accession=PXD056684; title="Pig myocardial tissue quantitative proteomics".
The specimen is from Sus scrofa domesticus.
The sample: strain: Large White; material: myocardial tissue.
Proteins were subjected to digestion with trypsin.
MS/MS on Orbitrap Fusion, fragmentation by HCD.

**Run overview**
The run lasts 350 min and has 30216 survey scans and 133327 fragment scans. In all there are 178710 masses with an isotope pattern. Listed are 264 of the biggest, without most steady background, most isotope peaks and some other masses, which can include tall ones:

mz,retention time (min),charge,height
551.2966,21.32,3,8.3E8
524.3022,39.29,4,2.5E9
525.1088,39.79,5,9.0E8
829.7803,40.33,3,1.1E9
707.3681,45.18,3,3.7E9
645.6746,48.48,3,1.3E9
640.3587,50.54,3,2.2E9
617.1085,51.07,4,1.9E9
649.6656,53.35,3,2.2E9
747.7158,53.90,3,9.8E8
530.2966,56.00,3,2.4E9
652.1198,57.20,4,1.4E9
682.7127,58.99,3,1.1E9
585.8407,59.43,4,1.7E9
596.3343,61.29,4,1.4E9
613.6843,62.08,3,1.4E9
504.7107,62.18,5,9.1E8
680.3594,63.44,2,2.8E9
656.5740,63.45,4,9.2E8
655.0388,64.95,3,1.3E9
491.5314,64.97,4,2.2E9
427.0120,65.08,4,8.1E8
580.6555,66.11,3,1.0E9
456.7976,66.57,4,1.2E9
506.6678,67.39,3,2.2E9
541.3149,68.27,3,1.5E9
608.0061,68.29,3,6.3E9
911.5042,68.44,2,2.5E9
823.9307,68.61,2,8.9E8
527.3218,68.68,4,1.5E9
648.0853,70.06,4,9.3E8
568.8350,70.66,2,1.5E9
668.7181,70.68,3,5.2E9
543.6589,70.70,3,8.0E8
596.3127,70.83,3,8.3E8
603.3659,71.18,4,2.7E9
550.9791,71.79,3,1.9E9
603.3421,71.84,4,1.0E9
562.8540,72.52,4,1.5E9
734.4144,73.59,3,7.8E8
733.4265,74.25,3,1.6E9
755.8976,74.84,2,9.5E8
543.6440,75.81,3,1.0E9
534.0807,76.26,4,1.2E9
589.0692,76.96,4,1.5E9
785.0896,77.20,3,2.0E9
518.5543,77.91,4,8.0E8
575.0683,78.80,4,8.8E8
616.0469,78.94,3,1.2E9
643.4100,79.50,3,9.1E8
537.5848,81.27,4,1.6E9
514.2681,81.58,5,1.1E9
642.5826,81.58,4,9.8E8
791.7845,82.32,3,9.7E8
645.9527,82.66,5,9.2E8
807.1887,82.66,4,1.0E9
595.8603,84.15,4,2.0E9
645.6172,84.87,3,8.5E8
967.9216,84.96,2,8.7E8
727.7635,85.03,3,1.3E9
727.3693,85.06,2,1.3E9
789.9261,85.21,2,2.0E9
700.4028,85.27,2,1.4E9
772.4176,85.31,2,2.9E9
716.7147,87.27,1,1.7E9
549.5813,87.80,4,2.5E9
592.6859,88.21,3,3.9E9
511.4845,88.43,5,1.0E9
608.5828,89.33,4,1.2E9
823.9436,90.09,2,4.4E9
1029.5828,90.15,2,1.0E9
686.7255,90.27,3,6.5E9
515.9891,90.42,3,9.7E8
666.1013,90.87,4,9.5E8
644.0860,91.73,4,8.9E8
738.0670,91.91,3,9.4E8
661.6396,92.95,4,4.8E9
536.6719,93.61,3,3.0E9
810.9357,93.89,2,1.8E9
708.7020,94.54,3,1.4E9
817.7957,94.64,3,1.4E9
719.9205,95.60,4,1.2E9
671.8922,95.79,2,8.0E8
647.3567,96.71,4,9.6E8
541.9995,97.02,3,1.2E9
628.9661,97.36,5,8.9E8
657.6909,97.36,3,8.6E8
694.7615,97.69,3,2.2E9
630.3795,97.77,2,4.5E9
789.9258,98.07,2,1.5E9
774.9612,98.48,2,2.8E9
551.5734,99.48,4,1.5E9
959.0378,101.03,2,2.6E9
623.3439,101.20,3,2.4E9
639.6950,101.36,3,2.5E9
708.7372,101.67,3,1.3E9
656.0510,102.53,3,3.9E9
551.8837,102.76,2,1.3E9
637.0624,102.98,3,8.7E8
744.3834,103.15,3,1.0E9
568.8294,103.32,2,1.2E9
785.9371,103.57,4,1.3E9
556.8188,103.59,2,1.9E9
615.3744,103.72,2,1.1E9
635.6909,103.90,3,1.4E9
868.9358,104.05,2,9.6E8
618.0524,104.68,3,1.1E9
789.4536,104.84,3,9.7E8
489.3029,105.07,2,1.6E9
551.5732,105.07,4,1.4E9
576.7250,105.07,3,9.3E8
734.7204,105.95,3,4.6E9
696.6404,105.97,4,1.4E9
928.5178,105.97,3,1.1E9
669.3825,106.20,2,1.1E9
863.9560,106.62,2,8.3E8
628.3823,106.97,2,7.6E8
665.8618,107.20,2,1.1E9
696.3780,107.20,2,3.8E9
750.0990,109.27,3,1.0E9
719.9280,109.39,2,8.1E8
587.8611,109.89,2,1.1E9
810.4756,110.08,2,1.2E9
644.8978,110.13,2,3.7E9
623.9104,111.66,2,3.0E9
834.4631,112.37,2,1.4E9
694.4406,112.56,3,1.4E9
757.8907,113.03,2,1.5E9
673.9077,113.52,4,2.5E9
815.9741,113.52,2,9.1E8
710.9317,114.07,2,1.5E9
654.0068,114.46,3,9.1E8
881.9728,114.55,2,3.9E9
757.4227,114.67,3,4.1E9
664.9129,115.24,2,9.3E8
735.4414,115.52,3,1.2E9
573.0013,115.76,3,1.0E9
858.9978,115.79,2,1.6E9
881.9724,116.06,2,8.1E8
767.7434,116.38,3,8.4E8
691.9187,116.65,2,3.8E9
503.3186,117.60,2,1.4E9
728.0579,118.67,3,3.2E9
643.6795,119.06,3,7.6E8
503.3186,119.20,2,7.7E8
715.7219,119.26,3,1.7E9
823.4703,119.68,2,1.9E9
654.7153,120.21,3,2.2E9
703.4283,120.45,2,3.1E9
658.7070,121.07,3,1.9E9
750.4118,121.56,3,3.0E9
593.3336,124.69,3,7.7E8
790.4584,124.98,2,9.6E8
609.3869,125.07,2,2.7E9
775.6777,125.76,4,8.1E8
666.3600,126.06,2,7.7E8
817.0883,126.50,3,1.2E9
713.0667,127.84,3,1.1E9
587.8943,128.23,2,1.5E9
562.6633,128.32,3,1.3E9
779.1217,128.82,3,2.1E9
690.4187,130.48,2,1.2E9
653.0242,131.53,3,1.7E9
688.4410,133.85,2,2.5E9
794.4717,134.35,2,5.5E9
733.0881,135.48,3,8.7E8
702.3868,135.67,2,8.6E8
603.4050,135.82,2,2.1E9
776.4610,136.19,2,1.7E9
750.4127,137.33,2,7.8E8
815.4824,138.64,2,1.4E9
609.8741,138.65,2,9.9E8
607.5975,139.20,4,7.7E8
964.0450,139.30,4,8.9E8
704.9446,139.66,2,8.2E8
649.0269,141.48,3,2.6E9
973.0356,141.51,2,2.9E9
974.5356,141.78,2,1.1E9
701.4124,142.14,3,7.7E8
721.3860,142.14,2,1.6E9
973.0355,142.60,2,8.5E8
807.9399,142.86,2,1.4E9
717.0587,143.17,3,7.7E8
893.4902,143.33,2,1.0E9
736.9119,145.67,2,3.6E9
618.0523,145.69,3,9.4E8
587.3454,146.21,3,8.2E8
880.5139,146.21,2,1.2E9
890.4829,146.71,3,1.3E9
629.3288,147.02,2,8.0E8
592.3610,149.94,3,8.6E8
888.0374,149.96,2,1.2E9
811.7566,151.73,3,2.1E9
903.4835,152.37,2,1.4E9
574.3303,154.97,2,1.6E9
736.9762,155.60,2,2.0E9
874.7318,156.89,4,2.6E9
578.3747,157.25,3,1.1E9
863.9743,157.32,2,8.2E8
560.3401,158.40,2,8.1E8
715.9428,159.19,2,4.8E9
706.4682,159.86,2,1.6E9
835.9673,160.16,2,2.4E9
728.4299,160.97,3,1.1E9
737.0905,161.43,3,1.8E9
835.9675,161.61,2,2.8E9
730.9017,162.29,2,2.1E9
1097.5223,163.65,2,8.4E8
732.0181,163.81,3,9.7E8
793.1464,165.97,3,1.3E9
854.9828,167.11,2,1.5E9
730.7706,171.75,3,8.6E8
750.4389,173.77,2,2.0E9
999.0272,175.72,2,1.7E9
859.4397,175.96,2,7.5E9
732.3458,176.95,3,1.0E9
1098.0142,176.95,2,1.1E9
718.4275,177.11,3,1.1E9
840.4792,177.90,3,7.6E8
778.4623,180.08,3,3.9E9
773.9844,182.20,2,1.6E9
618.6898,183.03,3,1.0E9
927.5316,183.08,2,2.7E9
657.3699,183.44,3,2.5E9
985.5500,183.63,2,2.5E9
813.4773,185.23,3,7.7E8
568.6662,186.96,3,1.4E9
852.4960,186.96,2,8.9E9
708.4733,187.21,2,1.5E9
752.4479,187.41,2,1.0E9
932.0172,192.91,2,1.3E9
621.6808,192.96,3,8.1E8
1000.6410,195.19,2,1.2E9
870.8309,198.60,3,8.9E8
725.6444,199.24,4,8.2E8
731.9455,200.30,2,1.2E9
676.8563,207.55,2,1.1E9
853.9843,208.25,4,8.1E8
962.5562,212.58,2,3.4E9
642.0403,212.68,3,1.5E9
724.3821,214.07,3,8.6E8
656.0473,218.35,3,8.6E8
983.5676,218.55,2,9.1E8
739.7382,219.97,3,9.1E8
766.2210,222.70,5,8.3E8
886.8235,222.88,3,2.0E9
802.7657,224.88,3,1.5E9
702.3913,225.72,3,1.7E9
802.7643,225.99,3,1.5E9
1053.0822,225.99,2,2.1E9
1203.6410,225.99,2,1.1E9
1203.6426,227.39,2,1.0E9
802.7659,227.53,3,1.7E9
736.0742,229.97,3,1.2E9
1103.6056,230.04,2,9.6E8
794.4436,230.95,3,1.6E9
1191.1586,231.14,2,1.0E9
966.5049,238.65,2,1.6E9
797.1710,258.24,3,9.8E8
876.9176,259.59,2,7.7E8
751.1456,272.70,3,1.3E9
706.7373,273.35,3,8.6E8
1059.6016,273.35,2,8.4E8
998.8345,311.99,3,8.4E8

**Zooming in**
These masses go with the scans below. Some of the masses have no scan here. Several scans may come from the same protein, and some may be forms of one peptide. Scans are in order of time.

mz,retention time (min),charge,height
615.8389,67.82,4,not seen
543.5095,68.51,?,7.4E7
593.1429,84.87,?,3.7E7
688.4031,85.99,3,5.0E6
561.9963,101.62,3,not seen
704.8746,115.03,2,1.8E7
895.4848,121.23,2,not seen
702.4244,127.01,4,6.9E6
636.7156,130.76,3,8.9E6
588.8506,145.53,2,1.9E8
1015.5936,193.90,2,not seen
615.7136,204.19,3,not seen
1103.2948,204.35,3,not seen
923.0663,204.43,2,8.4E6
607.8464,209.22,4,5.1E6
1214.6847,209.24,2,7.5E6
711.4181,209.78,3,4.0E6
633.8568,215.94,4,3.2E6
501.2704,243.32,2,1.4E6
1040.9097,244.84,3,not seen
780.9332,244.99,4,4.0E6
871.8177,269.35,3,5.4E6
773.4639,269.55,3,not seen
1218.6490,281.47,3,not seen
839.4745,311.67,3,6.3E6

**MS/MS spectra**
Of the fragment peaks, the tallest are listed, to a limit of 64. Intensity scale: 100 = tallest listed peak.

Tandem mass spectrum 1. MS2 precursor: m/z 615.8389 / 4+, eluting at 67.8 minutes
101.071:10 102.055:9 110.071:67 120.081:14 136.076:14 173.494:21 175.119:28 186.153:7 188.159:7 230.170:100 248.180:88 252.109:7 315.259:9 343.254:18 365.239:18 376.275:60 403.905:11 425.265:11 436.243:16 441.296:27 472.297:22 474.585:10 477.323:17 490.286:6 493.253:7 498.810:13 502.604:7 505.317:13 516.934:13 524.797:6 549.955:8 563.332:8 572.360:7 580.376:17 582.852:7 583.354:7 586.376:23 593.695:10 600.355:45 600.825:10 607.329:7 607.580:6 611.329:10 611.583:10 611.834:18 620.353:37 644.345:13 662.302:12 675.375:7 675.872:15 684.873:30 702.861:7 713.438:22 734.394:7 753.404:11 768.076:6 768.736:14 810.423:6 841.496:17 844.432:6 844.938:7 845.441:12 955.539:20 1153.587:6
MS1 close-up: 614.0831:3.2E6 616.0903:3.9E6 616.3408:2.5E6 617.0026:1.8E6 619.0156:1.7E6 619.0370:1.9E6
Peptide matches: no reliable match

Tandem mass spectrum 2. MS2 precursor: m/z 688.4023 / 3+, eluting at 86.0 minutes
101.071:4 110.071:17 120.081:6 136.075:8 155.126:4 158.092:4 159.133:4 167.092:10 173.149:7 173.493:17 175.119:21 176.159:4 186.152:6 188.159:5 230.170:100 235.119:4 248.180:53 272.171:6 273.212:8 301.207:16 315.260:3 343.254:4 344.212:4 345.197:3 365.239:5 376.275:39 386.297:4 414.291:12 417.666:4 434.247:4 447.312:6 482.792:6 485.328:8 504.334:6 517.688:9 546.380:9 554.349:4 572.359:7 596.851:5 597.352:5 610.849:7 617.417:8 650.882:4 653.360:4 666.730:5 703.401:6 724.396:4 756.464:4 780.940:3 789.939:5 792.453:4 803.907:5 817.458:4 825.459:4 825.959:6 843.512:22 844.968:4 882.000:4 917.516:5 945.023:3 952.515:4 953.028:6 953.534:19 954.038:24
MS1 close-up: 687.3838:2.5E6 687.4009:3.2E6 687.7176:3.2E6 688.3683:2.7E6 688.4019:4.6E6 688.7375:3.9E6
Peptide matches:
1. [TMT6plex]-ALASMC[Carbamidomethyl]K[TMT6plex]PELQK[TMT6plex], probability 99%
From: Niban 1/2/3 domain-containing protein (A0A8D0MTK6)
Peaks accounted for: 376.275 -> y1+ +K[TMT6plex]; 504.334 -> y2+ +Q; 617.417 -> y3+ +L; 843.512 -> y5+ +PE; 789.939 -> y9++; 825.459 -> y10++ +A; 882.000 -> y11++ +L; 301.207 -> b1+ +[TMT6plex]-A; 414.291 -> b2+ +L; 485.328 -> b3+ +A; 572.359 -> b4+ +S; 703.401 -> b5+ +M; 610.849 -> b7++ +C[Carbamidomethyl]K[TMT6plex]; 780.940 -> y9-H2O++; 554.349 -> b4-H2O+; 273.212 -> a1+; 386.297 -> a2+; 101.071 -> Imm-Q; 230.170 -> whole tag; 825.959 -> y10++ isotope

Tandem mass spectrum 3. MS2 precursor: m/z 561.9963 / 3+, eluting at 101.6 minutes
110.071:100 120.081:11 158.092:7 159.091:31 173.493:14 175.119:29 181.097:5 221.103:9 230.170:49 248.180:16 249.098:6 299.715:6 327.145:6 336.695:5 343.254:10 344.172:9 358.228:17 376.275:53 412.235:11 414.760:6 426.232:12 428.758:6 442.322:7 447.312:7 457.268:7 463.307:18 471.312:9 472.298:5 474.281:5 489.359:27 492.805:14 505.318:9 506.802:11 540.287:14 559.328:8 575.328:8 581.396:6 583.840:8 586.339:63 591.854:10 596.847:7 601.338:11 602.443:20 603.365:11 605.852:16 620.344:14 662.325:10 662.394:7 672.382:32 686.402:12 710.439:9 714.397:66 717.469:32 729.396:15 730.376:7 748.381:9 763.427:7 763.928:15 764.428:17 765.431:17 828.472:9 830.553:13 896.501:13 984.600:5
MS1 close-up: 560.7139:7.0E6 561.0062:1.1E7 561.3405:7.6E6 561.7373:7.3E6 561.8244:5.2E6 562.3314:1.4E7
Peptide matches:
1. [TMT6plex]-IVREEGVPTLWR, probability 99%
From: Mitochondrial 2-oxoglutarate/malate carrier protein (SLC25A11, F1RFX9)
Peaks accounted for: 175.119 -> y1+ +R; 474.281 -> y3+ +LW; 575.328 -> y4+ +T; 672.382 -> y5+ +P; 336.695 -> y5++; 828.472 -> y7+ +GV; 343.254 -> b1+ +[TMT6plex]-I; 442.322 -> b2+ +V; 299.715 -> b3++ +R; 428.758 -> b5++ +EE; 457.268 -> b6++ +G; 506.802 -> b7++ +V; 605.852 -> b9++ +PT; 662.394 -> b10++ +L; 158.092 -> y1-NH3+; 344.172 -> y2-NH3+; 581.396 -> b3-NH3+; 710.439 -> b4-NH3+; 896.501 -> b6-NH3+; 596.847 -> b9-H2O++; 159.091 -> Imm-W; 230.170 -> whole tag
Likely interfering peptide: [TMT6plex]-QLDQHLDLLK[TMT6plex], 3+, precursor 561.01. Ions: 376.275 -> y1+; 471.312 -> b2+; 489.359 -> y2+; 586.339 -> b3+; 602.443 -> y3+; 714.397 -> b4+; 717.469 -> y4+; 830.553 -> y5+

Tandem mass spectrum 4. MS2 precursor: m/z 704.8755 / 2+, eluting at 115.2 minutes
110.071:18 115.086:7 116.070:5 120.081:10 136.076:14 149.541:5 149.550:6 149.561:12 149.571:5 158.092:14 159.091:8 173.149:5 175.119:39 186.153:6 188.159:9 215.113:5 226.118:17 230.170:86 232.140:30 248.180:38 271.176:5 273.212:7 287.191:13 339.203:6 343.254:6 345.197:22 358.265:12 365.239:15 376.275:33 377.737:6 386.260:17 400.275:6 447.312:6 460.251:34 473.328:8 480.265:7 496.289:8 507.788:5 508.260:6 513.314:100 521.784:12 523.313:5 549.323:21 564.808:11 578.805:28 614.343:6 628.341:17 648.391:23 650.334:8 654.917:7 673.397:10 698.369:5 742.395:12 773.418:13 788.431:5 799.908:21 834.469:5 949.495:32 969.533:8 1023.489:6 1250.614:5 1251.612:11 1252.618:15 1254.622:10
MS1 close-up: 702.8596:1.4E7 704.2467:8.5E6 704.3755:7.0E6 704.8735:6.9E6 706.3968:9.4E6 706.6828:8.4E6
Peptide matches:
1. [TMT6plex]-GVYVWDVEGR, probability 99%
From: Ornithine aminotransferase, mitochondrial (OAT, A0A8D1ZZH0)
Peaks accounted for: 175.119 -> y1+ +R; 232.140 -> y2+ +G; 460.251 -> y4+ +VE; 1023.489 -> y8+; 287.191 -> b1+ +[TMT6plex]-G; 386.260 -> b2+ +V; 549.323 -> b3+ +Y; 648.391 -> b4+ +V; 834.469 -> b5+ +W; 949.495 -> b6+ +D; 158.092 -> y1-NH3+; 215.113 -> y2-NH3+; 358.265 -> a2+; 136.076 -> Imm-Y; 159.091 -> Imm-W; 230.170 -> whole tag

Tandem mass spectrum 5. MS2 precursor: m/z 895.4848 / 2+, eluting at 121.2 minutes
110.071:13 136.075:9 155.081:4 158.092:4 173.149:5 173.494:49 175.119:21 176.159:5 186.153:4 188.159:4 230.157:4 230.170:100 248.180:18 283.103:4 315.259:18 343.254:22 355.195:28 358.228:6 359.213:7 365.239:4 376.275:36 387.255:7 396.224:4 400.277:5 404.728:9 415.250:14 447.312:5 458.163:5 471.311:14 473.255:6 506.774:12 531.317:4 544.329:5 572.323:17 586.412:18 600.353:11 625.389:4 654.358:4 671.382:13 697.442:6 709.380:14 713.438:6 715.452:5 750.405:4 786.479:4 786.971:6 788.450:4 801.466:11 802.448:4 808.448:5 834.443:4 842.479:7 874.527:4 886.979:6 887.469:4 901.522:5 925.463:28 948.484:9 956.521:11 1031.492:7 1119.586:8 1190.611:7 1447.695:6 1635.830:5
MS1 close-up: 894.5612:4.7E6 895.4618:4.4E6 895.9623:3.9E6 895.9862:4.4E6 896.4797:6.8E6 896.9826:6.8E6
Peptide matches:
1. [TMT6plex]-LQELENYPGIQTR, probability 99%
From: Dehydrogenase/reductase SDR family member 6 (BDH2, A0A8D1NLI5)
Peaks accounted for: 175.119 -> y1+ +R; 671.382 -> y6+; 834.443 -> y7+ +Y; 948.484 -> y8+ +N; 1190.611 -> y10+ +LE; 343.254 -> b1+ +[TMT6plex]-L; 471.311 -> b2+ +Q; 600.353 -> b3+ +E; 713.438 -> b4+ +L; 842.479 -> b5+ +E; 956.521 -> b6+ +N; 1119.586 -> b7+ +Y; 158.092 -> y1-NH3+; 654.358 -> y6-NH3+; 315.259 -> a1+; 396.224 -> internal-PGIQ; 136.075 -> Imm-Y; 230.170 -> whole tag

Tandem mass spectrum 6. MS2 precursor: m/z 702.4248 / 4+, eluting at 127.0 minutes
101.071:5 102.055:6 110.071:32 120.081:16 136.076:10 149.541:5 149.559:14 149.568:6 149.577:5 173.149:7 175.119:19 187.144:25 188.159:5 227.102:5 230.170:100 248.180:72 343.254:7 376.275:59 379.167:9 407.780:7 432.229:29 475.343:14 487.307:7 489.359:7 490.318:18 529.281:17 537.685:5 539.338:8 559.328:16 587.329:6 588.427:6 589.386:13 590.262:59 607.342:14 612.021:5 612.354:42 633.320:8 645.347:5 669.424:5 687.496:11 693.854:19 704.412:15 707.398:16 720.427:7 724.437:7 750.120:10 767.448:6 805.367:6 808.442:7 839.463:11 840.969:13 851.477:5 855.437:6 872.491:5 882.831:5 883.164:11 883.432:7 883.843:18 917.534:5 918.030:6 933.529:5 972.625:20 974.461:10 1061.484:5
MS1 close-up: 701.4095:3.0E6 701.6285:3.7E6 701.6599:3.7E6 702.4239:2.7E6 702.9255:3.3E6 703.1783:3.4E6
Peptide matches:
1. [TMT6plex]-TIDGK[TMT6plex]PEYK[TMT6plex]N[Deamidated]GLDVLVK[TMT6plex], probability 80%
From: Mitochondrial 2-oxoglutarate/malate carrier protein (SLC25A11, F1RFX9), if the peptide is right
Peaks accounted for: 376.275 -> y1+ +K[TMT6plex]; 475.343 -> y2+ +V; 588.427 -> y3+ +L; 687.496 -> y4+ +V; 972.625 -> y7+ +GLD; 917.534 -> y12++; 750.120 -> y14+++ +GK[TMT6plex]; 559.328 -> b3+ +[TMT6plex]-TID; 487.307 -> b5++ +GK[TMT6plex]; 918.030 -> b10++; 612.354 -> b10+++; 707.398 -> b13+++ +GLD; 102.055 -> Imm-E; 136.076 -> Imm-Y; 230.170 -> whole tag

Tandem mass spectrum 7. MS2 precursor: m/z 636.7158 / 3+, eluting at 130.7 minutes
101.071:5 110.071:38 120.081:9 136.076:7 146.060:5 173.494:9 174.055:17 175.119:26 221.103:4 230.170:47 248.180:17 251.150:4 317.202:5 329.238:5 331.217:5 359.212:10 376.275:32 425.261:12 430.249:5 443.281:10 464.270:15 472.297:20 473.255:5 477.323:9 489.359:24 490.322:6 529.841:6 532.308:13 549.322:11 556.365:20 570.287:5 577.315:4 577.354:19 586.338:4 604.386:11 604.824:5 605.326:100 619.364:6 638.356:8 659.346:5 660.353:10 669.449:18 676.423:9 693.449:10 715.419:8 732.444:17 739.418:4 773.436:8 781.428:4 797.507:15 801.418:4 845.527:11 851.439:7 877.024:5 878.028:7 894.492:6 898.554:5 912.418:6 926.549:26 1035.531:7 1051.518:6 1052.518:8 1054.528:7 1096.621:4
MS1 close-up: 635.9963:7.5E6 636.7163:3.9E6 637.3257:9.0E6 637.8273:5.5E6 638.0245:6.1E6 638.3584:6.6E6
Peptide matches:
1. [TMT6plex]-VNLLQEHLQDLK[TMT6plex], probability 99%
From: Niban 1/2/3 domain-containing protein (A0A8D0MTK6)
Peaks accounted for: 376.275 -> y1+ +K[TMT6plex]; 489.359 -> y2+ +L; 604.386 -> y3+ +D; 732.444 -> y4+ +Q; 845.527 -> y5+ +L; 329.238 -> b1+ +[TMT6plex]-V; 443.281 -> b2+ +N; 556.365 -> b3+ +L; 669.449 -> b4+ +L; 797.507 -> b5+ +Q; 926.549 -> b6+ +E; 532.308 -> b7++ +H; 715.419 -> y4-NH3+; 898.554 -> a6+; 101.071 -> Imm-Q; 110.071 -> Imm-H; 230.170 -> whole tag

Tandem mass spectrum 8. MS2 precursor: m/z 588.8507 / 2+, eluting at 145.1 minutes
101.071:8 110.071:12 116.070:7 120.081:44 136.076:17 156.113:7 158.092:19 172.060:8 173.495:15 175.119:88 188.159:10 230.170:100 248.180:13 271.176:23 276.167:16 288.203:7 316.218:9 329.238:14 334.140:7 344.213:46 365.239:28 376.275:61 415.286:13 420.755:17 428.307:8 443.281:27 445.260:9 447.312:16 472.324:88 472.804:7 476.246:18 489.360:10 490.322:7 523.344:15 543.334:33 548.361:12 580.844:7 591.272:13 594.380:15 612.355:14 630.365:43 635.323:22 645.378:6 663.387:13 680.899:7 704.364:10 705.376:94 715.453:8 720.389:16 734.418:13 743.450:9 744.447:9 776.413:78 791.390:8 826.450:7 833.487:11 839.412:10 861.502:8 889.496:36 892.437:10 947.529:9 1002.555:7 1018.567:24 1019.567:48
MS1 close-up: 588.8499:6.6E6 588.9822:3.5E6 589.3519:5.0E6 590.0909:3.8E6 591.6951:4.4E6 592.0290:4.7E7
Peptide matches:
1. [TMT6plex]-NVFDALIR, probability 99%
From: Mitochondrial 2-oxoglutarate/malate carrier protein (SLC25A11, F1RFX9)
Peaks accounted for: 175.119 -> y1+ +R; 288.203 -> y2+ +I; 472.324 -> y4+ +AL; 734.418 -> y6+ +FD; 833.487 -> y7+ +V; 344.213 -> b1+ +[TMT6plex]-N; 443.281 -> b2+ +V; 705.376 -> b4+ +FD; 776.413 -> b5+ +A; 889.496 -> b6+ +L; 158.092 -> y1-NH3+; 271.176 -> y2-NH3+; 316.218 -> a1+; 415.286 -> a2+; 861.502 -> a6+; 334.140 -> internal-FDA; 120.081 -> Imm-F; 230.170 -> whole tag

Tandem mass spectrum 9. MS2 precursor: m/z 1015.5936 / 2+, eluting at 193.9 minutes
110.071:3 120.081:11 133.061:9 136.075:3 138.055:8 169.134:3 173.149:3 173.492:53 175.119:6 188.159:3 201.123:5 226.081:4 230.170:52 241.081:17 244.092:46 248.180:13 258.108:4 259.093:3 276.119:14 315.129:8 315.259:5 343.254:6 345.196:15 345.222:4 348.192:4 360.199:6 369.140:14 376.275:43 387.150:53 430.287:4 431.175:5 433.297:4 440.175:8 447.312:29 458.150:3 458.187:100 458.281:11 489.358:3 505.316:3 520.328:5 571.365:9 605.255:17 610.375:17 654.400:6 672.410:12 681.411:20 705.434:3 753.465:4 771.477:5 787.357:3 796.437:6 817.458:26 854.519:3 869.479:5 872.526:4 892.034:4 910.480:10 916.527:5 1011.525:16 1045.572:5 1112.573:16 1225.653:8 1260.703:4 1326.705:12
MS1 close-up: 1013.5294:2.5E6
Peptide matches:
1. [TMT6plex]-DLLTVTIEVPAESGK[TMT6plex], probability 99%
From: Niban 1/2/3 domain-containing protein (A0A8D0MTK6)
Peaks accounted for: 376.275 -> y1+ +K[TMT6plex]; 433.297 -> y2+ +G; 520.328 -> y3+ +S; 817.458 -> y6+ +PAE; 916.527 -> y7+ +V; 1045.572 -> y8+ +E; 345.196 -> b1+ +[TMT6plex]-D; 458.281 -> b2+ +L; 571.365 -> b3+ +L; 672.410 -> b4+ +T; 771.477 -> b5+ +V; 872.526 -> b6+ +T; 654.400 -> b4-H2O+; 753.465 -> b5-H2O+; 854.519 -> b6-H2O+; 430.287 -> a2+; 230.170 -> whole tag

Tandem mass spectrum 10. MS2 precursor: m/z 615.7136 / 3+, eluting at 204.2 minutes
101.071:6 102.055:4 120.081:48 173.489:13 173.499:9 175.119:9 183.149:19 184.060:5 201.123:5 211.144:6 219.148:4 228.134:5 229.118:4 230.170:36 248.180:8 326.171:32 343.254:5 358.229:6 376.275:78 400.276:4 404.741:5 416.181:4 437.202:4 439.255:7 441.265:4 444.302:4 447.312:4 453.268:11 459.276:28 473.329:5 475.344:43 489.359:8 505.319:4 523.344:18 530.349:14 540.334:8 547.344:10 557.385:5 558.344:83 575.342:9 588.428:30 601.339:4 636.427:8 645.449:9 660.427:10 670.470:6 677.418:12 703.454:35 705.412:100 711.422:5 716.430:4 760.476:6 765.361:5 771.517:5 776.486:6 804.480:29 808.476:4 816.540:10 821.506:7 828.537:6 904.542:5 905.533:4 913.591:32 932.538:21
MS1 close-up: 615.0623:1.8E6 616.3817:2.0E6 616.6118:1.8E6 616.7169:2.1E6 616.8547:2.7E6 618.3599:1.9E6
Peptide matches:
1. [TMT6plex]-GATVFVQPLDLVK[TMT6plex], probability 99%
From: Mitochondrial 2-oxoglutarate/malate carrier protein (SLC25A11, F1RFX9)
Peaks accounted for: 376.275 -> y1+ +K[TMT6plex]; 475.344 -> y2+ +V; 588.428 -> y3+ +L; 703.454 -> y4+ +D; 816.540 -> y5+ +L; 913.591 -> y6+ +P; 358.229 -> b2+ +[TMT6plex]-GA; 459.276 -> b3+ +T; 558.344 -> b4+ +V; 705.412 -> b5+ +F; 804.480 -> b6+ +V; 932.538 -> b7+ +Q; 441.265 -> b3-H2O+; 540.334 -> b4-H2O+; 530.349 -> a4+; 677.418 -> a5+; 776.486 -> a6+; 904.542 -> a7+; 183.149 -> internal-PL-CO; 201.123 -> internal-TV; 211.144 -> internal-PL; 228.134 -> internal-VQ; 229.118 -> internal-LD; 326.171 -> internal-PLD; 439.255 -> internal-PLDL; 101.071 -> Imm-Q; 120.081 -> Imm-F; 230.170 -> whole tag

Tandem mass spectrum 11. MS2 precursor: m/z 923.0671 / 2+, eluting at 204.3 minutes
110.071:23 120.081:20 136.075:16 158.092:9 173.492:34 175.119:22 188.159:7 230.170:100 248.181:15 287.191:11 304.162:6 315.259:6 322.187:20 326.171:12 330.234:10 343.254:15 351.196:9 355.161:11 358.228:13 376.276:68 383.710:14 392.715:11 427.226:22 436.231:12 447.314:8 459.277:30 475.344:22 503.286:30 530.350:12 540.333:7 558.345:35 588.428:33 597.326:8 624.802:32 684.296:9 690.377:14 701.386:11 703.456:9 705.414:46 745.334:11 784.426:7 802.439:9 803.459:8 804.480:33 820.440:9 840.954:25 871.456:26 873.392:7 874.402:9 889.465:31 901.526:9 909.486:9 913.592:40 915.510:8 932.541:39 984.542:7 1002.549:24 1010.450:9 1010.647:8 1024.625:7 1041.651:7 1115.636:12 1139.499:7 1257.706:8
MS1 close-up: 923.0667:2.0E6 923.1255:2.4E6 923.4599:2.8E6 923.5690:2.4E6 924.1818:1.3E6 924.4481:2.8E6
The same neutral mass as scan 10, at another charge and at about the same time. Shared peaks include that scan's b5+, b6+, b7+, y1+, y2+, y3+, y4+ and y6+.
Peptide matches:
1. [TMT6plex]-GATVFVQPLDLVK[TMT6plex], probability 99%
From: Mitochondrial 2-oxoglutarate/malate carrier protein (SLC25A11, F1RFX9)
Peaks accounted for: 376.276 -> y1+ +K[TMT6plex]; 475.344 -> y2+ +V; 588.428 -> y3+ +L; 703.456 -> y4+ +D; 913.592 -> y6+ +PL; 1041.651 -> y7+ +Q; 287.191 -> b1+ +[TMT6plex]-G; 358.228 -> b2+ +A; 459.277 -> b3+ +T; 558.345 -> b4+ +V; 705.414 -> b5+ +F; 804.480 -> b6+ +V; 932.541 -> b7+ +Q; 1257.706 -> b10+ +PLD; 1024.625 -> y7-NH3+; 540.333 -> b4-H2O+; 915.510 -> b7-NH3+; 330.234 -> a2+; 530.350 -> a4+; 326.171 -> internal-PLD; 120.081 -> Imm-F; 230.170 -> whole tag

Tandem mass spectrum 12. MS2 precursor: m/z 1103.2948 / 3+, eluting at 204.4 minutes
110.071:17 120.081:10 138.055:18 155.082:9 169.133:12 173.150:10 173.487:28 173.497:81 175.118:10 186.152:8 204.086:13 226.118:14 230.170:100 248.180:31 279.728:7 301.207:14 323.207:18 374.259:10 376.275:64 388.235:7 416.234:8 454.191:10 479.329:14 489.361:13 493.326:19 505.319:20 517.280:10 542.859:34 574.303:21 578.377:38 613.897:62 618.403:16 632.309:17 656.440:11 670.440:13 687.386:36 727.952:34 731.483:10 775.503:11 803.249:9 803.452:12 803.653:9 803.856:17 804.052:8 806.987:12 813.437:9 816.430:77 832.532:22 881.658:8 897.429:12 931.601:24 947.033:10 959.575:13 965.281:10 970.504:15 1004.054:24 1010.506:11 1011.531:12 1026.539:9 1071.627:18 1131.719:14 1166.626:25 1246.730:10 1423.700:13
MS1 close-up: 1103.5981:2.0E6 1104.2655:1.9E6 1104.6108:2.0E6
Peptide matches:
1. [TMT6plex]-GESALEPGPVPGAPAGGPVHAVTVVTLLEK[TMT6plex], probability 90%
From: Caveolae associated protein 3 (CAVIN3, A0A4X1SF55)
Peaks accounted for: 376.275 -> y1+ +K[TMT6plex]; 505.319 -> y2+ +E; 618.403 -> y3+ +L; 731.483 -> y4+ +L; 832.532 -> y5+ +T; 931.601 -> y6+ +V; 1131.719 -> y8+ +TV; 1071.627 -> y20++; 1246.730 -> y24++; 416.234 -> b2+ +[TMT6plex]-GE; 574.303 -> b4+ +SA; 687.386 -> b5+ +L; 816.430 -> b6+ +E; 970.504 -> b8+ +PG; 1166.626 -> b10+ +PV; 388.235 -> a2+; 226.118 -> internal-PGA; 110.071 -> Imm-H; 230.170 -> whole tag

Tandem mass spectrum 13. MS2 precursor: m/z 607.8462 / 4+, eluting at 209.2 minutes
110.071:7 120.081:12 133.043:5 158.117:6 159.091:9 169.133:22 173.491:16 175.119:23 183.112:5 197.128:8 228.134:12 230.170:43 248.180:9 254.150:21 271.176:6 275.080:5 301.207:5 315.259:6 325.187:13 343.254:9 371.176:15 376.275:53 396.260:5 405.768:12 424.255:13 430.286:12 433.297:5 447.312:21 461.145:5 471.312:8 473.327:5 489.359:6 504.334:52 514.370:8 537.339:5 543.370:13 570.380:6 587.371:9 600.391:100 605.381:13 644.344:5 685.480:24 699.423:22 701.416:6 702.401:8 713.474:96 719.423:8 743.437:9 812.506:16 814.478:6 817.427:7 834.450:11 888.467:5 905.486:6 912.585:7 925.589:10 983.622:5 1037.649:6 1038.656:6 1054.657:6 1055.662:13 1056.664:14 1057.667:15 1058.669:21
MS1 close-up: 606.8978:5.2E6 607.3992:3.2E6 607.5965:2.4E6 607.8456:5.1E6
Peptide matches:
1. [TMT6plex]-ISLGLPVGAVINC[Carbamidomethyl]ADNTGAK[TMT6plex], probability 99%
From: Large ribosomal subunit protein uL14 (RPL23, P62831)
Peaks accounted for: 376.275 -> y1+ +K[TMT6plex]; 447.312 -> y2+ +A; 504.334 -> y3+ +G; 605.381 -> y4+ +T; 719.423 -> y5+ +N; 834.450 -> y6+ +D; 905.486 -> y7+ +A; 343.254 -> b1+ +[TMT6plex]-I; 430.286 -> b2+ +S; 543.370 -> b3+ +L; 600.391 -> b4+ +G; 713.474 -> b5+ +L; 1037.649 -> b9+; 587.371 -> y4-H2O+; 701.416 -> y5-H2O+; 702.401 -> y5-NH3+; 817.427 -> y6-NH3+; 888.467 -> y7-NH3+; 315.259 -> a1+; 685.480 -> a5+; 169.133 -> internal-PV-CO; 197.128 -> internal-PV; 228.134 -> internal-IN; 254.150 -> internal-PVG; 275.080 -> internal-NC[Carbamidomethyl]; 325.187 -> internal-PVGA; 424.255 -> internal-PVGAV; 461.145 -> internal-NC[Carbamidomethyl]AD; 537.339 -> internal-PVGAVI; 133.043 -> Imm-C(cam); 230.170 -> whole tag; 1038.656 -> b9+ isotope
Likely interfering peptide: [TMT6plex]-AGLVELLLR, 2+, precursor 606.90. Ions: 175.119 -> y1+; 471.312 -> b3+; 514.370 -> y4+; 570.380 -> b4+; 699.423 -> b5+; 812.506 -> b6+; 912.585 -> y8+; 925.589 -> b7+

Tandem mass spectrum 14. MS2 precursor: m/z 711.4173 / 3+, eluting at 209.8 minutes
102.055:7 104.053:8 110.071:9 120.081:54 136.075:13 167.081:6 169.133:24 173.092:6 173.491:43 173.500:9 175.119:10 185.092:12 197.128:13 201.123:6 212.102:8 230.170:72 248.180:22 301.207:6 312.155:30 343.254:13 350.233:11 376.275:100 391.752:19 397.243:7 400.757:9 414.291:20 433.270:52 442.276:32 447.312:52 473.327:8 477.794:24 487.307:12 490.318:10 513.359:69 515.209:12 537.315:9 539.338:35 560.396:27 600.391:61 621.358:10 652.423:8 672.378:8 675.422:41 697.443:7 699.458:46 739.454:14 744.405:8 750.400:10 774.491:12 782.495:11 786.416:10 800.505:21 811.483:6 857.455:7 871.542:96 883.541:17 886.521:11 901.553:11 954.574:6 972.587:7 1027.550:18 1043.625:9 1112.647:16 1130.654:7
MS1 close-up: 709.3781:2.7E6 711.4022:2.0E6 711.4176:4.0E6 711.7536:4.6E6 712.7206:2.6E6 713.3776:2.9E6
Peptide matches:
1. [TMT6plex]-ISGLVTTAASMPVDIAK[TMT6plex], probability 99%
From: Mitochondrial 2-oxoglutarate/malate carrier protein (SLC25A11, F1RFX9)
Peaks accounted for: 376.275 -> y1+ +K[TMT6plex]; 447.312 -> y2+ +A; 560.396 -> y3+ +I; 675.422 -> y4+ +D; 774.491 -> y5+ +V; 871.542 -> y6+ +P; 343.254 -> b1+ +[TMT6plex]-I; 487.307 -> b3+ +SG; 600.391 -> b4+ +L; 699.458 -> b5+ +V; 800.505 -> b6+ +T; 901.553 -> b7+ +T; 972.587 -> b8+ +A; 1043.625 -> b9+ +A; 1130.654 -> b10+ +S; 782.495 -> b6-H2O+; 883.541 -> b7-H2O+; 954.574 -> b8-H2O+; 1112.647 -> b10-H2O+; 169.133 -> internal-PV-CO; 173.092 -> internal-TA; 197.128 -> internal-PV; 201.123 -> internal-VT; 312.155 -> internal-PVD; 104.053 -> Imm-M; 230.170 -> whole tag

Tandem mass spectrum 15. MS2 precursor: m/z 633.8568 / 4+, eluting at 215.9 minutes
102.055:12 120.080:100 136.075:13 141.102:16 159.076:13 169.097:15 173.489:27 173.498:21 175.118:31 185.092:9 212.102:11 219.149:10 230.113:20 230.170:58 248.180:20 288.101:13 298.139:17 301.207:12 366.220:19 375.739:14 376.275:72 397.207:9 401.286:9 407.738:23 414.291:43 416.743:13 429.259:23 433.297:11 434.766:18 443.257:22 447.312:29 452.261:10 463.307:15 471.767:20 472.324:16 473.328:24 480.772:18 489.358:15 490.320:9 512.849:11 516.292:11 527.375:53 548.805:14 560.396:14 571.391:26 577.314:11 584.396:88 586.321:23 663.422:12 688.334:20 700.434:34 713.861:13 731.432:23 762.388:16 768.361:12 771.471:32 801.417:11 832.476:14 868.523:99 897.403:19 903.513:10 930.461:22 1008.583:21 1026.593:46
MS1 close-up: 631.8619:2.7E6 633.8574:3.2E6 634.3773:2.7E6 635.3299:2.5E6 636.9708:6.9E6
Peptide matches:
1. [TMT6plex]-ALIGM[Oxidation]TAGATGAFVGTPAEVALIR, probability 99%
From: Mitochondrial 2-oxoglutarate/malate carrier protein (SLC25A11, F1RFX9)
Peaks accounted for: 175.118 -> y1+ +R; 401.286 -> y3+ +LI; 472.324 -> y4+ +A; 571.391 -> y5+ +V; 700.434 -> y6+ +E; 771.471 -> y7+ +A; 868.523 -> y8+ +P; 434.766 -> y8++; 1026.593 -> y10+ +GT; 301.207 -> b1+ +[TMT6plex]-A; 414.291 -> b2+ +L; 527.375 -> b3+ +I; 584.396 -> b4+ +G; 731.432 -> b5+ +M[Oxidation]; 832.476 -> b6+ +T; 903.513 -> b7+ +A; 1008.583 -> y10-H2O+; 141.102 -> internal-PA-CO; 159.076 -> internal-TG; 169.097 -> internal-PA; 212.102 -> internal-TAG-H2O; 230.113 -> internal-TAG; 298.139 -> internal-PAE; 397.207 -> internal-PAEV; 102.055 -> Imm-E; 120.080 -> Imm-F; 230.170 -> whole tag

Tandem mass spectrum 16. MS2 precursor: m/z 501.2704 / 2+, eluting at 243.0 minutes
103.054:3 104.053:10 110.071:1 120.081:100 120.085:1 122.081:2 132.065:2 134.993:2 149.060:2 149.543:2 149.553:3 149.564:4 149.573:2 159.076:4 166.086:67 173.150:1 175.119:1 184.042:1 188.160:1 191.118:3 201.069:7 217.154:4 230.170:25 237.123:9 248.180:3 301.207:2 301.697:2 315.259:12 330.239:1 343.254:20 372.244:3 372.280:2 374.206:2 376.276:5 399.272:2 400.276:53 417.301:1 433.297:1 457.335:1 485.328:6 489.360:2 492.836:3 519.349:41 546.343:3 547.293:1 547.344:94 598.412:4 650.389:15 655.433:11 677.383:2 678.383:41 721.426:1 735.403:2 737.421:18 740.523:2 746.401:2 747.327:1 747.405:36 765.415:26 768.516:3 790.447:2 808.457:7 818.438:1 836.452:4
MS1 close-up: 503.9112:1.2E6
Peptide matches: unassigned

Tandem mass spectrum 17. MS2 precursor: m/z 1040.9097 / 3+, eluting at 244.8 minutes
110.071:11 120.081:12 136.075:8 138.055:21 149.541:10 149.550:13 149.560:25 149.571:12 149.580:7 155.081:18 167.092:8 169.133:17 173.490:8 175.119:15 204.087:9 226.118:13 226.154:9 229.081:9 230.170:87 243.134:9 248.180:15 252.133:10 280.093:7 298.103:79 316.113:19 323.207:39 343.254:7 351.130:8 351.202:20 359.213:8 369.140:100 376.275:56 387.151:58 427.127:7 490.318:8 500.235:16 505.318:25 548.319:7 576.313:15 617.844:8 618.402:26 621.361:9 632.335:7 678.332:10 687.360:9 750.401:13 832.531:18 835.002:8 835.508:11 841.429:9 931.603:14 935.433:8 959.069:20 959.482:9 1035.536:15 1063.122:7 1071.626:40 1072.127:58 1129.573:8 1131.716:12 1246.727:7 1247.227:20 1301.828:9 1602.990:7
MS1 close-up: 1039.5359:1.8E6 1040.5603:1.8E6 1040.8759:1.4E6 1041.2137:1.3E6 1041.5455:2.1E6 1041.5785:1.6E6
Relative to scan 12, the neutral mass is about 187.16 Da lighter. The peaks in common include that scan's y1+, y2+, y3+, y5+, y6+, y8+, y20++ and y24++. Shifted by that mass: that scan's b2+ to 229.081, b4+ to 387.151, b5+ to 500.235.
Peptide matches:
1. [Acetyl]-GESALEPGPVPGAPAGGPVHAVTVVTLLEK[TMT6plex], probability 90%
From: Caveolae associated protein 3 (CAVIN3, A0A4X1SF55)
Peaks accounted for: 376.275 -> y1+ +K[TMT6plex]; 505.318 -> y2+ +E; 618.402 -> y3+ +L; 832.531 -> y5+ +TL; 931.603 -> y6+ +V; 1131.716 -> y8+ +TV; 1301.828 -> y10+ +AV; 959.069 -> y17++; 1071.626 -> y20++ +PGA; 1246.727 -> y24++; 229.081 -> b2+ +[Acetyl]-GE; 316.113 -> b3+ +S; 387.151 -> b4+ +A; 500.235 -> b5+ +L; 1063.122 -> y20-NH3++; 298.103 -> b3-H2O+; 369.140 -> b4-H2O+; 155.081 -> internal-PG; 226.118 -> internal-PGA; 243.134 -> internal-LE; 252.133 -> internal-PGP; 351.202 -> internal-PGPV; 110.071 -> Imm-H; 230.170 -> whole tag; 1072.127 -> y20++ isotope; 1247.227 -> y24++ isotope

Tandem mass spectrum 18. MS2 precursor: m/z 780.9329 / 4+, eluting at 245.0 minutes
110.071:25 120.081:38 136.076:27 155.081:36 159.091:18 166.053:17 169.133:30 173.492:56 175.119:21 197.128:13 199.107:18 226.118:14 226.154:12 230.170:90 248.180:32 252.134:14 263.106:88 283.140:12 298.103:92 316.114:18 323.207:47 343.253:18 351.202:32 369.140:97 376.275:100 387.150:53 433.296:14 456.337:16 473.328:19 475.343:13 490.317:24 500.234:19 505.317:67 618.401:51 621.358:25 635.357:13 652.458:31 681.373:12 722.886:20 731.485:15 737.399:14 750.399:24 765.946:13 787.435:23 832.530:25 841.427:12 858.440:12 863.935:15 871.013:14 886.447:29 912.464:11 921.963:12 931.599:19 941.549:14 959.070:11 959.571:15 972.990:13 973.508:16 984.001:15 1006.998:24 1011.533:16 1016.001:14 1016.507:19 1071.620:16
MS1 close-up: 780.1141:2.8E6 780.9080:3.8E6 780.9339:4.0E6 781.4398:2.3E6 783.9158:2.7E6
Same neutral mass as scan 17, in a different charge state and at about the same time. Shared peaks include that scan's b5+, y1+, y2+, y3+, y5+, y6+, y17++ and y20++.
Peptide matches:
1. [Acetyl]-GESALEPGPVPGAPAGGPVHAVTVVTLLEK[TMT6plex], probability 90%
From: Caveolae associated protein 3 (CAVIN3, A0A4X1SF55)
Peaks accounted for: 376.275 -> y1+ +K[TMT6plex]; 505.317 -> y2+ +E; 618.401 -> y3+ +L; 731.485 -> y4+ +L; 832.530 -> y5+ +T; 931.599 -> y6+ +V; 959.070 -> y17++; 1071.620 -> y20++ +PGA; 316.114 -> b3+ +[Acetyl]-GES; 387.150 -> b4+ +A; 500.234 -> b5+ +L; 298.103 -> b3-H2O+; 369.140 -> b4-H2O+; 226.118 -> internal-PGA; 252.134 -> internal-PGP; 283.140 -> internal-PAGG; 351.202 -> internal-PGPV; 110.071 -> Imm-H; 230.170 -> whole tag; 959.571 -> y17++ isotope

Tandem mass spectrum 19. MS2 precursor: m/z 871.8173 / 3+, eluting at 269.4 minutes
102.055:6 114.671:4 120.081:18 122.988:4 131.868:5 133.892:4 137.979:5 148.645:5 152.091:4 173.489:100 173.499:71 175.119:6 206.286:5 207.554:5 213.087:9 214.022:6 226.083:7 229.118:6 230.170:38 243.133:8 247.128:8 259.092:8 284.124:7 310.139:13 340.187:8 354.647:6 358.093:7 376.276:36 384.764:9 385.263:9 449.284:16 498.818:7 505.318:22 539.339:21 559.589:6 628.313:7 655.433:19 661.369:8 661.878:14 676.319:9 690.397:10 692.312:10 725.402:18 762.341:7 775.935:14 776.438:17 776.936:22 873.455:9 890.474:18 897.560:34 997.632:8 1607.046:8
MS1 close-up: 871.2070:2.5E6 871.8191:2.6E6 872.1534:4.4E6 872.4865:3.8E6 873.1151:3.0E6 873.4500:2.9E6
Peptide matches:
1. [TMT6plex]-VAIAALEVLEEENLAENAEK[TMT6plex], probability 90%
From: Ornithine aminotransferase, mitochondrial (OAT, A0A8D1ZZH0)
Peaks accounted for: 376.276 -> y1+ +K[TMT6plex]; 505.318 -> y2+ +E; 690.397 -> y4+ +NA; 890.474 -> y6+ +AE; 655.433 -> b5+; 897.560 -> b7+ +LE; 873.455 -> y6-NH3+; 102.055 -> Imm-E; 230.170 -> whole tag

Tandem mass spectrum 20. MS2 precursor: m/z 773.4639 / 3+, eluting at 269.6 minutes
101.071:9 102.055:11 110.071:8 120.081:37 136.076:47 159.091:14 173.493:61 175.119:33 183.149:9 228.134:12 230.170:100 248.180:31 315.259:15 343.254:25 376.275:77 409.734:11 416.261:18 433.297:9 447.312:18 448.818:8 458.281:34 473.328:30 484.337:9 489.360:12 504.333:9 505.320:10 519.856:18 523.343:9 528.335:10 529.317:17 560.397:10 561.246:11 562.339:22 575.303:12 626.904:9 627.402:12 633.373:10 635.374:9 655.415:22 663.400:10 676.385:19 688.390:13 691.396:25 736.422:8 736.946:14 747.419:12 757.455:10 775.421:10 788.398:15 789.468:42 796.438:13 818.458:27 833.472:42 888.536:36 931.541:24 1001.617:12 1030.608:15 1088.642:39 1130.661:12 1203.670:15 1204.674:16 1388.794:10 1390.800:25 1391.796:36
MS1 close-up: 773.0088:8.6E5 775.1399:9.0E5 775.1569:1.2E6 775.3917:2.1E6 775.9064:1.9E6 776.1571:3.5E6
Peptide matches:
1. [TMT6plex]-IFQEALVQITLPTMQK[TMT6plex], probability 90%
From: Niban 1/2/3 domain-containing protein (A0A8D0MTK6)
Peaks accounted for: 376.275 -> y1+ +K[TMT6plex]; 504.333 -> y2+ +Q; 635.374 -> y3+ +M; 736.422 -> y4+ +T; 833.472 -> y5+ +P; 343.254 -> b1+ +[TMT6plex]-I; 747.419 -> b4+ +FQE; 818.458 -> b5+ +A; 931.541 -> b6+ +L; 1030.608 -> b7+ +V; 315.259 -> a1+; 101.071 -> Imm-Q; 102.055 -> Imm-E; 120.081 -> Imm-F; 230.170 -> whole tag

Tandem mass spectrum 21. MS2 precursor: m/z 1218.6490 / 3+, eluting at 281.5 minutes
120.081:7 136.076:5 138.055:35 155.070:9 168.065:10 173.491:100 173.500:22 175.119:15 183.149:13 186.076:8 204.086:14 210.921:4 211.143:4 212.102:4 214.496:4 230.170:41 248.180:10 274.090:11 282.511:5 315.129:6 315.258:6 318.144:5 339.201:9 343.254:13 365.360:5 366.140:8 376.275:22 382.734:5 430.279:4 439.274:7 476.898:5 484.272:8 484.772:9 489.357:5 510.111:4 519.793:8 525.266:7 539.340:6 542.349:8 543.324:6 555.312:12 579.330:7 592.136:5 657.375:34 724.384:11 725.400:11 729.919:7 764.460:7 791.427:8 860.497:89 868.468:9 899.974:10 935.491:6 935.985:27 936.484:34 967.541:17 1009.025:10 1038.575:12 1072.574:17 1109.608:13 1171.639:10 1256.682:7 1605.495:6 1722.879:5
Peptide matches:
1. [TMT6plex]-ALQDPNVAAFM[Oxidation]VEPIQGEAGVVVPDPGYLVGVR via the M+1 peak, probability 75%
2. [TMT6plex]-ALQDPNVAAFMVEP[Oxidation]IQGEAGVVVPDPGYLVGVR via the M+1 peak, probability 15%
The doubt is over which residue is modified.
From: Ornithine aminotransferase, mitochondrial (OAT, A0A8D1ZZH0)
Peaks accounted for under the best match: 175.119 -> y1+ +R; 430.279 -> y4+ +VGV; 860.497 -> y8+; 1072.574 -> y10+ +PD; 1171.639 -> y11+ +V; 542.349 -> b3+ +[TMT6plex]-ALQ; 657.375 -> b4+ +D; 868.468 -> b6+ +PN; 967.541 -> b7+ +V; 1038.575 -> b8+ +A; 1109.608 -> b9+ +A; 1256.682 -> b10+ +F; 315.129 -> internal-QGE; 318.144 -> internal-PGY; 339.201 -> internal-PIQ; 525.266 -> internal-PIQGE; 120.081 -> Imm-F; 136.076 -> Imm-Y; 230.170 -> whole tag

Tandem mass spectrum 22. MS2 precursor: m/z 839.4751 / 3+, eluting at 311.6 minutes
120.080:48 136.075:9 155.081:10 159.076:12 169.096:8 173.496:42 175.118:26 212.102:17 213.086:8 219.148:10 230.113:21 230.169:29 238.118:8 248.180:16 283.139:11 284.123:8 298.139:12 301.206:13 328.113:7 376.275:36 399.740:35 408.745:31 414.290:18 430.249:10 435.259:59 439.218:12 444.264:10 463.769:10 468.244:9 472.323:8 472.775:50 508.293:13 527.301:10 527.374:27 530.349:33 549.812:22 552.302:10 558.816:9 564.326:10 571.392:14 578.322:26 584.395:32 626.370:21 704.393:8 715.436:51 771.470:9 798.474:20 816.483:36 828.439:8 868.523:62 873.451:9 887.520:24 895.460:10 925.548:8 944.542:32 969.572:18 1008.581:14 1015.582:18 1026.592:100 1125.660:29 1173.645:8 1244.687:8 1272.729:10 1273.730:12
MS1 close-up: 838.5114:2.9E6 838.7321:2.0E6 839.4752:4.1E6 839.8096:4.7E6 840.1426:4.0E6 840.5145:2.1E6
Relative to scan 15, the neutral mass is about 15.99 Da lighter. Shared peaks include that scan's b3+, b4+, y1+, y4+, y5+, y7+, y8+ and y10+. Moved by the same mass: that scan's b5+ to 715.436, b6+ to 816.483, b7+ to 887.520.
Peptide matches:
1. [TMT6plex]-ALIGMTAGATGAFVGTPAEVALIR, probability 99%
From: Mitochondrial 2-oxoglutarate/malate carrier protein (SLC25A11, F1RFX9)
Peaks accounted for: 175.118 -> y1+ +R; 472.323 -> y4+ +ALI; 571.392 -> y5+ +V; 771.470 -> y7+ +AE; 868.523 -> y8+ +P; 969.572 -> y9+ +T; 1026.592 -> y10+ +G; 1125.660 -> y11+ +V; 1272.729 -> y12+ +F; 301.206 -> b1+ +[TMT6plex]-A; 414.290 -> b2+ +L; 527.374 -> b3+ +I; 584.395 -> b4+ +G; 715.436 -> b5+ +M; 816.483 -> b6+ +T; 887.520 -> b7+ +A; 944.542 -> b8+ +G; 1015.582 -> b9+ +A; 1173.645 -> b11+ +TG; 1244.687 -> b12+ +A; 1008.581 -> y10-H2O+; 798.474 -> b6-H2O+; 159.076 -> internal-TG; 169.096 -> internal-PA; 212.102 -> internal-TAG-H2O; 230.113 -> internal-TAG; 298.139 -> internal-PAE; 468.244 -> internal-PAEVA; 120.080 -> Imm-F; 230.169 -> whole tag; 1273.730 -> y12+ isotope

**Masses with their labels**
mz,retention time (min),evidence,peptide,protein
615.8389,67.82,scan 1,unlabelled,-
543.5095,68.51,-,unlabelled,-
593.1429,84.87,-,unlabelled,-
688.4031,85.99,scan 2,[TMT6plex]-ALASMC[Carbamidomethyl]K[TMT6plex]PELQK[TMT6plex],Niban 1/2/3 domain-containing protein (A0A8D0MTK6)
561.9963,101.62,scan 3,[TMT6plex]-IVREEGVPTLWR,SLC25A11
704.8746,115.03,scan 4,[TMT6plex]-GVYVWDVEGR,OAT
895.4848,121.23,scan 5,[TMT6plex]-LQELENYPGIQTR,BDH2
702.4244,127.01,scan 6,[TMT6plex]-TIDGK[TMT6plex]PEYK[TMT6plex]N[Deamidated]GLDVLVK[TMT6plex] (uncertain),"SLC25A11, if the peptide is right"
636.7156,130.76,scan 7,[TMT6plex]-VNLLQEHLQDLK[TMT6plex],Niban 1/2/3 domain-containing protein (A0A8D0MTK6)
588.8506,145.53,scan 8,[TMT6plex]-NVFDALIR,SLC25A11
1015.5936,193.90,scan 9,[TMT6plex]-DLLTVTIEVPAESGK[TMT6plex],Niban 1/2/3 domain-containing protein (A0A8D0MTK6)
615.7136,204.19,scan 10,[TMT6plex]-GATVFVQPLDLVK[TMT6plex],SLC25A11
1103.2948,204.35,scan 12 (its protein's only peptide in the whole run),[TMT6plex]-GESALEPGPVPGAPAGGPVHAVTVVTLLEK[TMT6plex],CAVIN3 (rests on one peptide)
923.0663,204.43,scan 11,[TMT6plex]-GATVFVQPLDLVK[TMT6plex],SLC25A11
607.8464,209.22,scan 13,[TMT6plex]-ISLGLPVGAVINC[Carbamidomethyl]ADNTGAK[TMT6plex],RPL23
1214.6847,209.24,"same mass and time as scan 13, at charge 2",[TMT6plex]-ISLGLPVGAVINC[Carbamidomethyl]ADNTGAK[TMT6plex],RPL23
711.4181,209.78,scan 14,[TMT6plex]-ISGLVTTAASMPVDIAK[TMT6plex],SLC25A11
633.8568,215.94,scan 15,[TMT6plex]-ALIGM[Oxidation]TAGATGAFVGTPAEVALIR,SLC25A11
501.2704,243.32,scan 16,unlabelled,-
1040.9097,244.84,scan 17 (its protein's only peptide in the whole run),[Acetyl]-GESALEPGPVPGAPAGGPVHAVTVVTLLEK[TMT6plex],CAVIN3 (rests on one peptide)
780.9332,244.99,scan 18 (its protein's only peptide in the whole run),[Acetyl]-GESALEPGPVPGAPAGGPVHAVTVVTLLEK[TMT6plex],CAVIN3 (rests on one peptide)
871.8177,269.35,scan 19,[TMT6plex]-VAIAALEVLEEENLAENAEK[TMT6plex],OAT
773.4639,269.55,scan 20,[TMT6plex]-IFQEALVQITLPTMQK[TMT6plex],Niban 1/2/3 domain-containing protein (A0A8D0MTK6)
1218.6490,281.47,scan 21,[TMT6plex]-ALQDPNVAAFM[Oxidation]VEPIQGEAGVVVPDPGYLVGVR via the M+1 peak (site uncertain),OAT
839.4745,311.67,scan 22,[TMT6plex]-ALIGMTAGATGAFVGTPAEVALIR,SLC25A11

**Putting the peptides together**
- Scans 2, 7, 9 and 20: 4 peptides of Niban 1/2/3 domain-containing protein (A0A8D0MTK6). These scans cover residues 413-424, 495-522 and 714-728 of its 934 residues.
- Scans 3, 8, 10, 11, 14, 15 and 22: 5 peptides of Mitochondrial 2-oxoglutarate/malate carrier protein (SLC25A11, F1RFX9). These scans cover residues 53-65, 142-165, 182-201 and 247-263 of its 333 residues. Scan 6 may belong here too.
- Scans 4, 19 and 21: 3 peptides of Ornithine aminotransferase, mitochondrial (OAT, A0A8D1ZZH0). These scans cover residues 118-127, 269-301 and 383-402 of its 514 residues.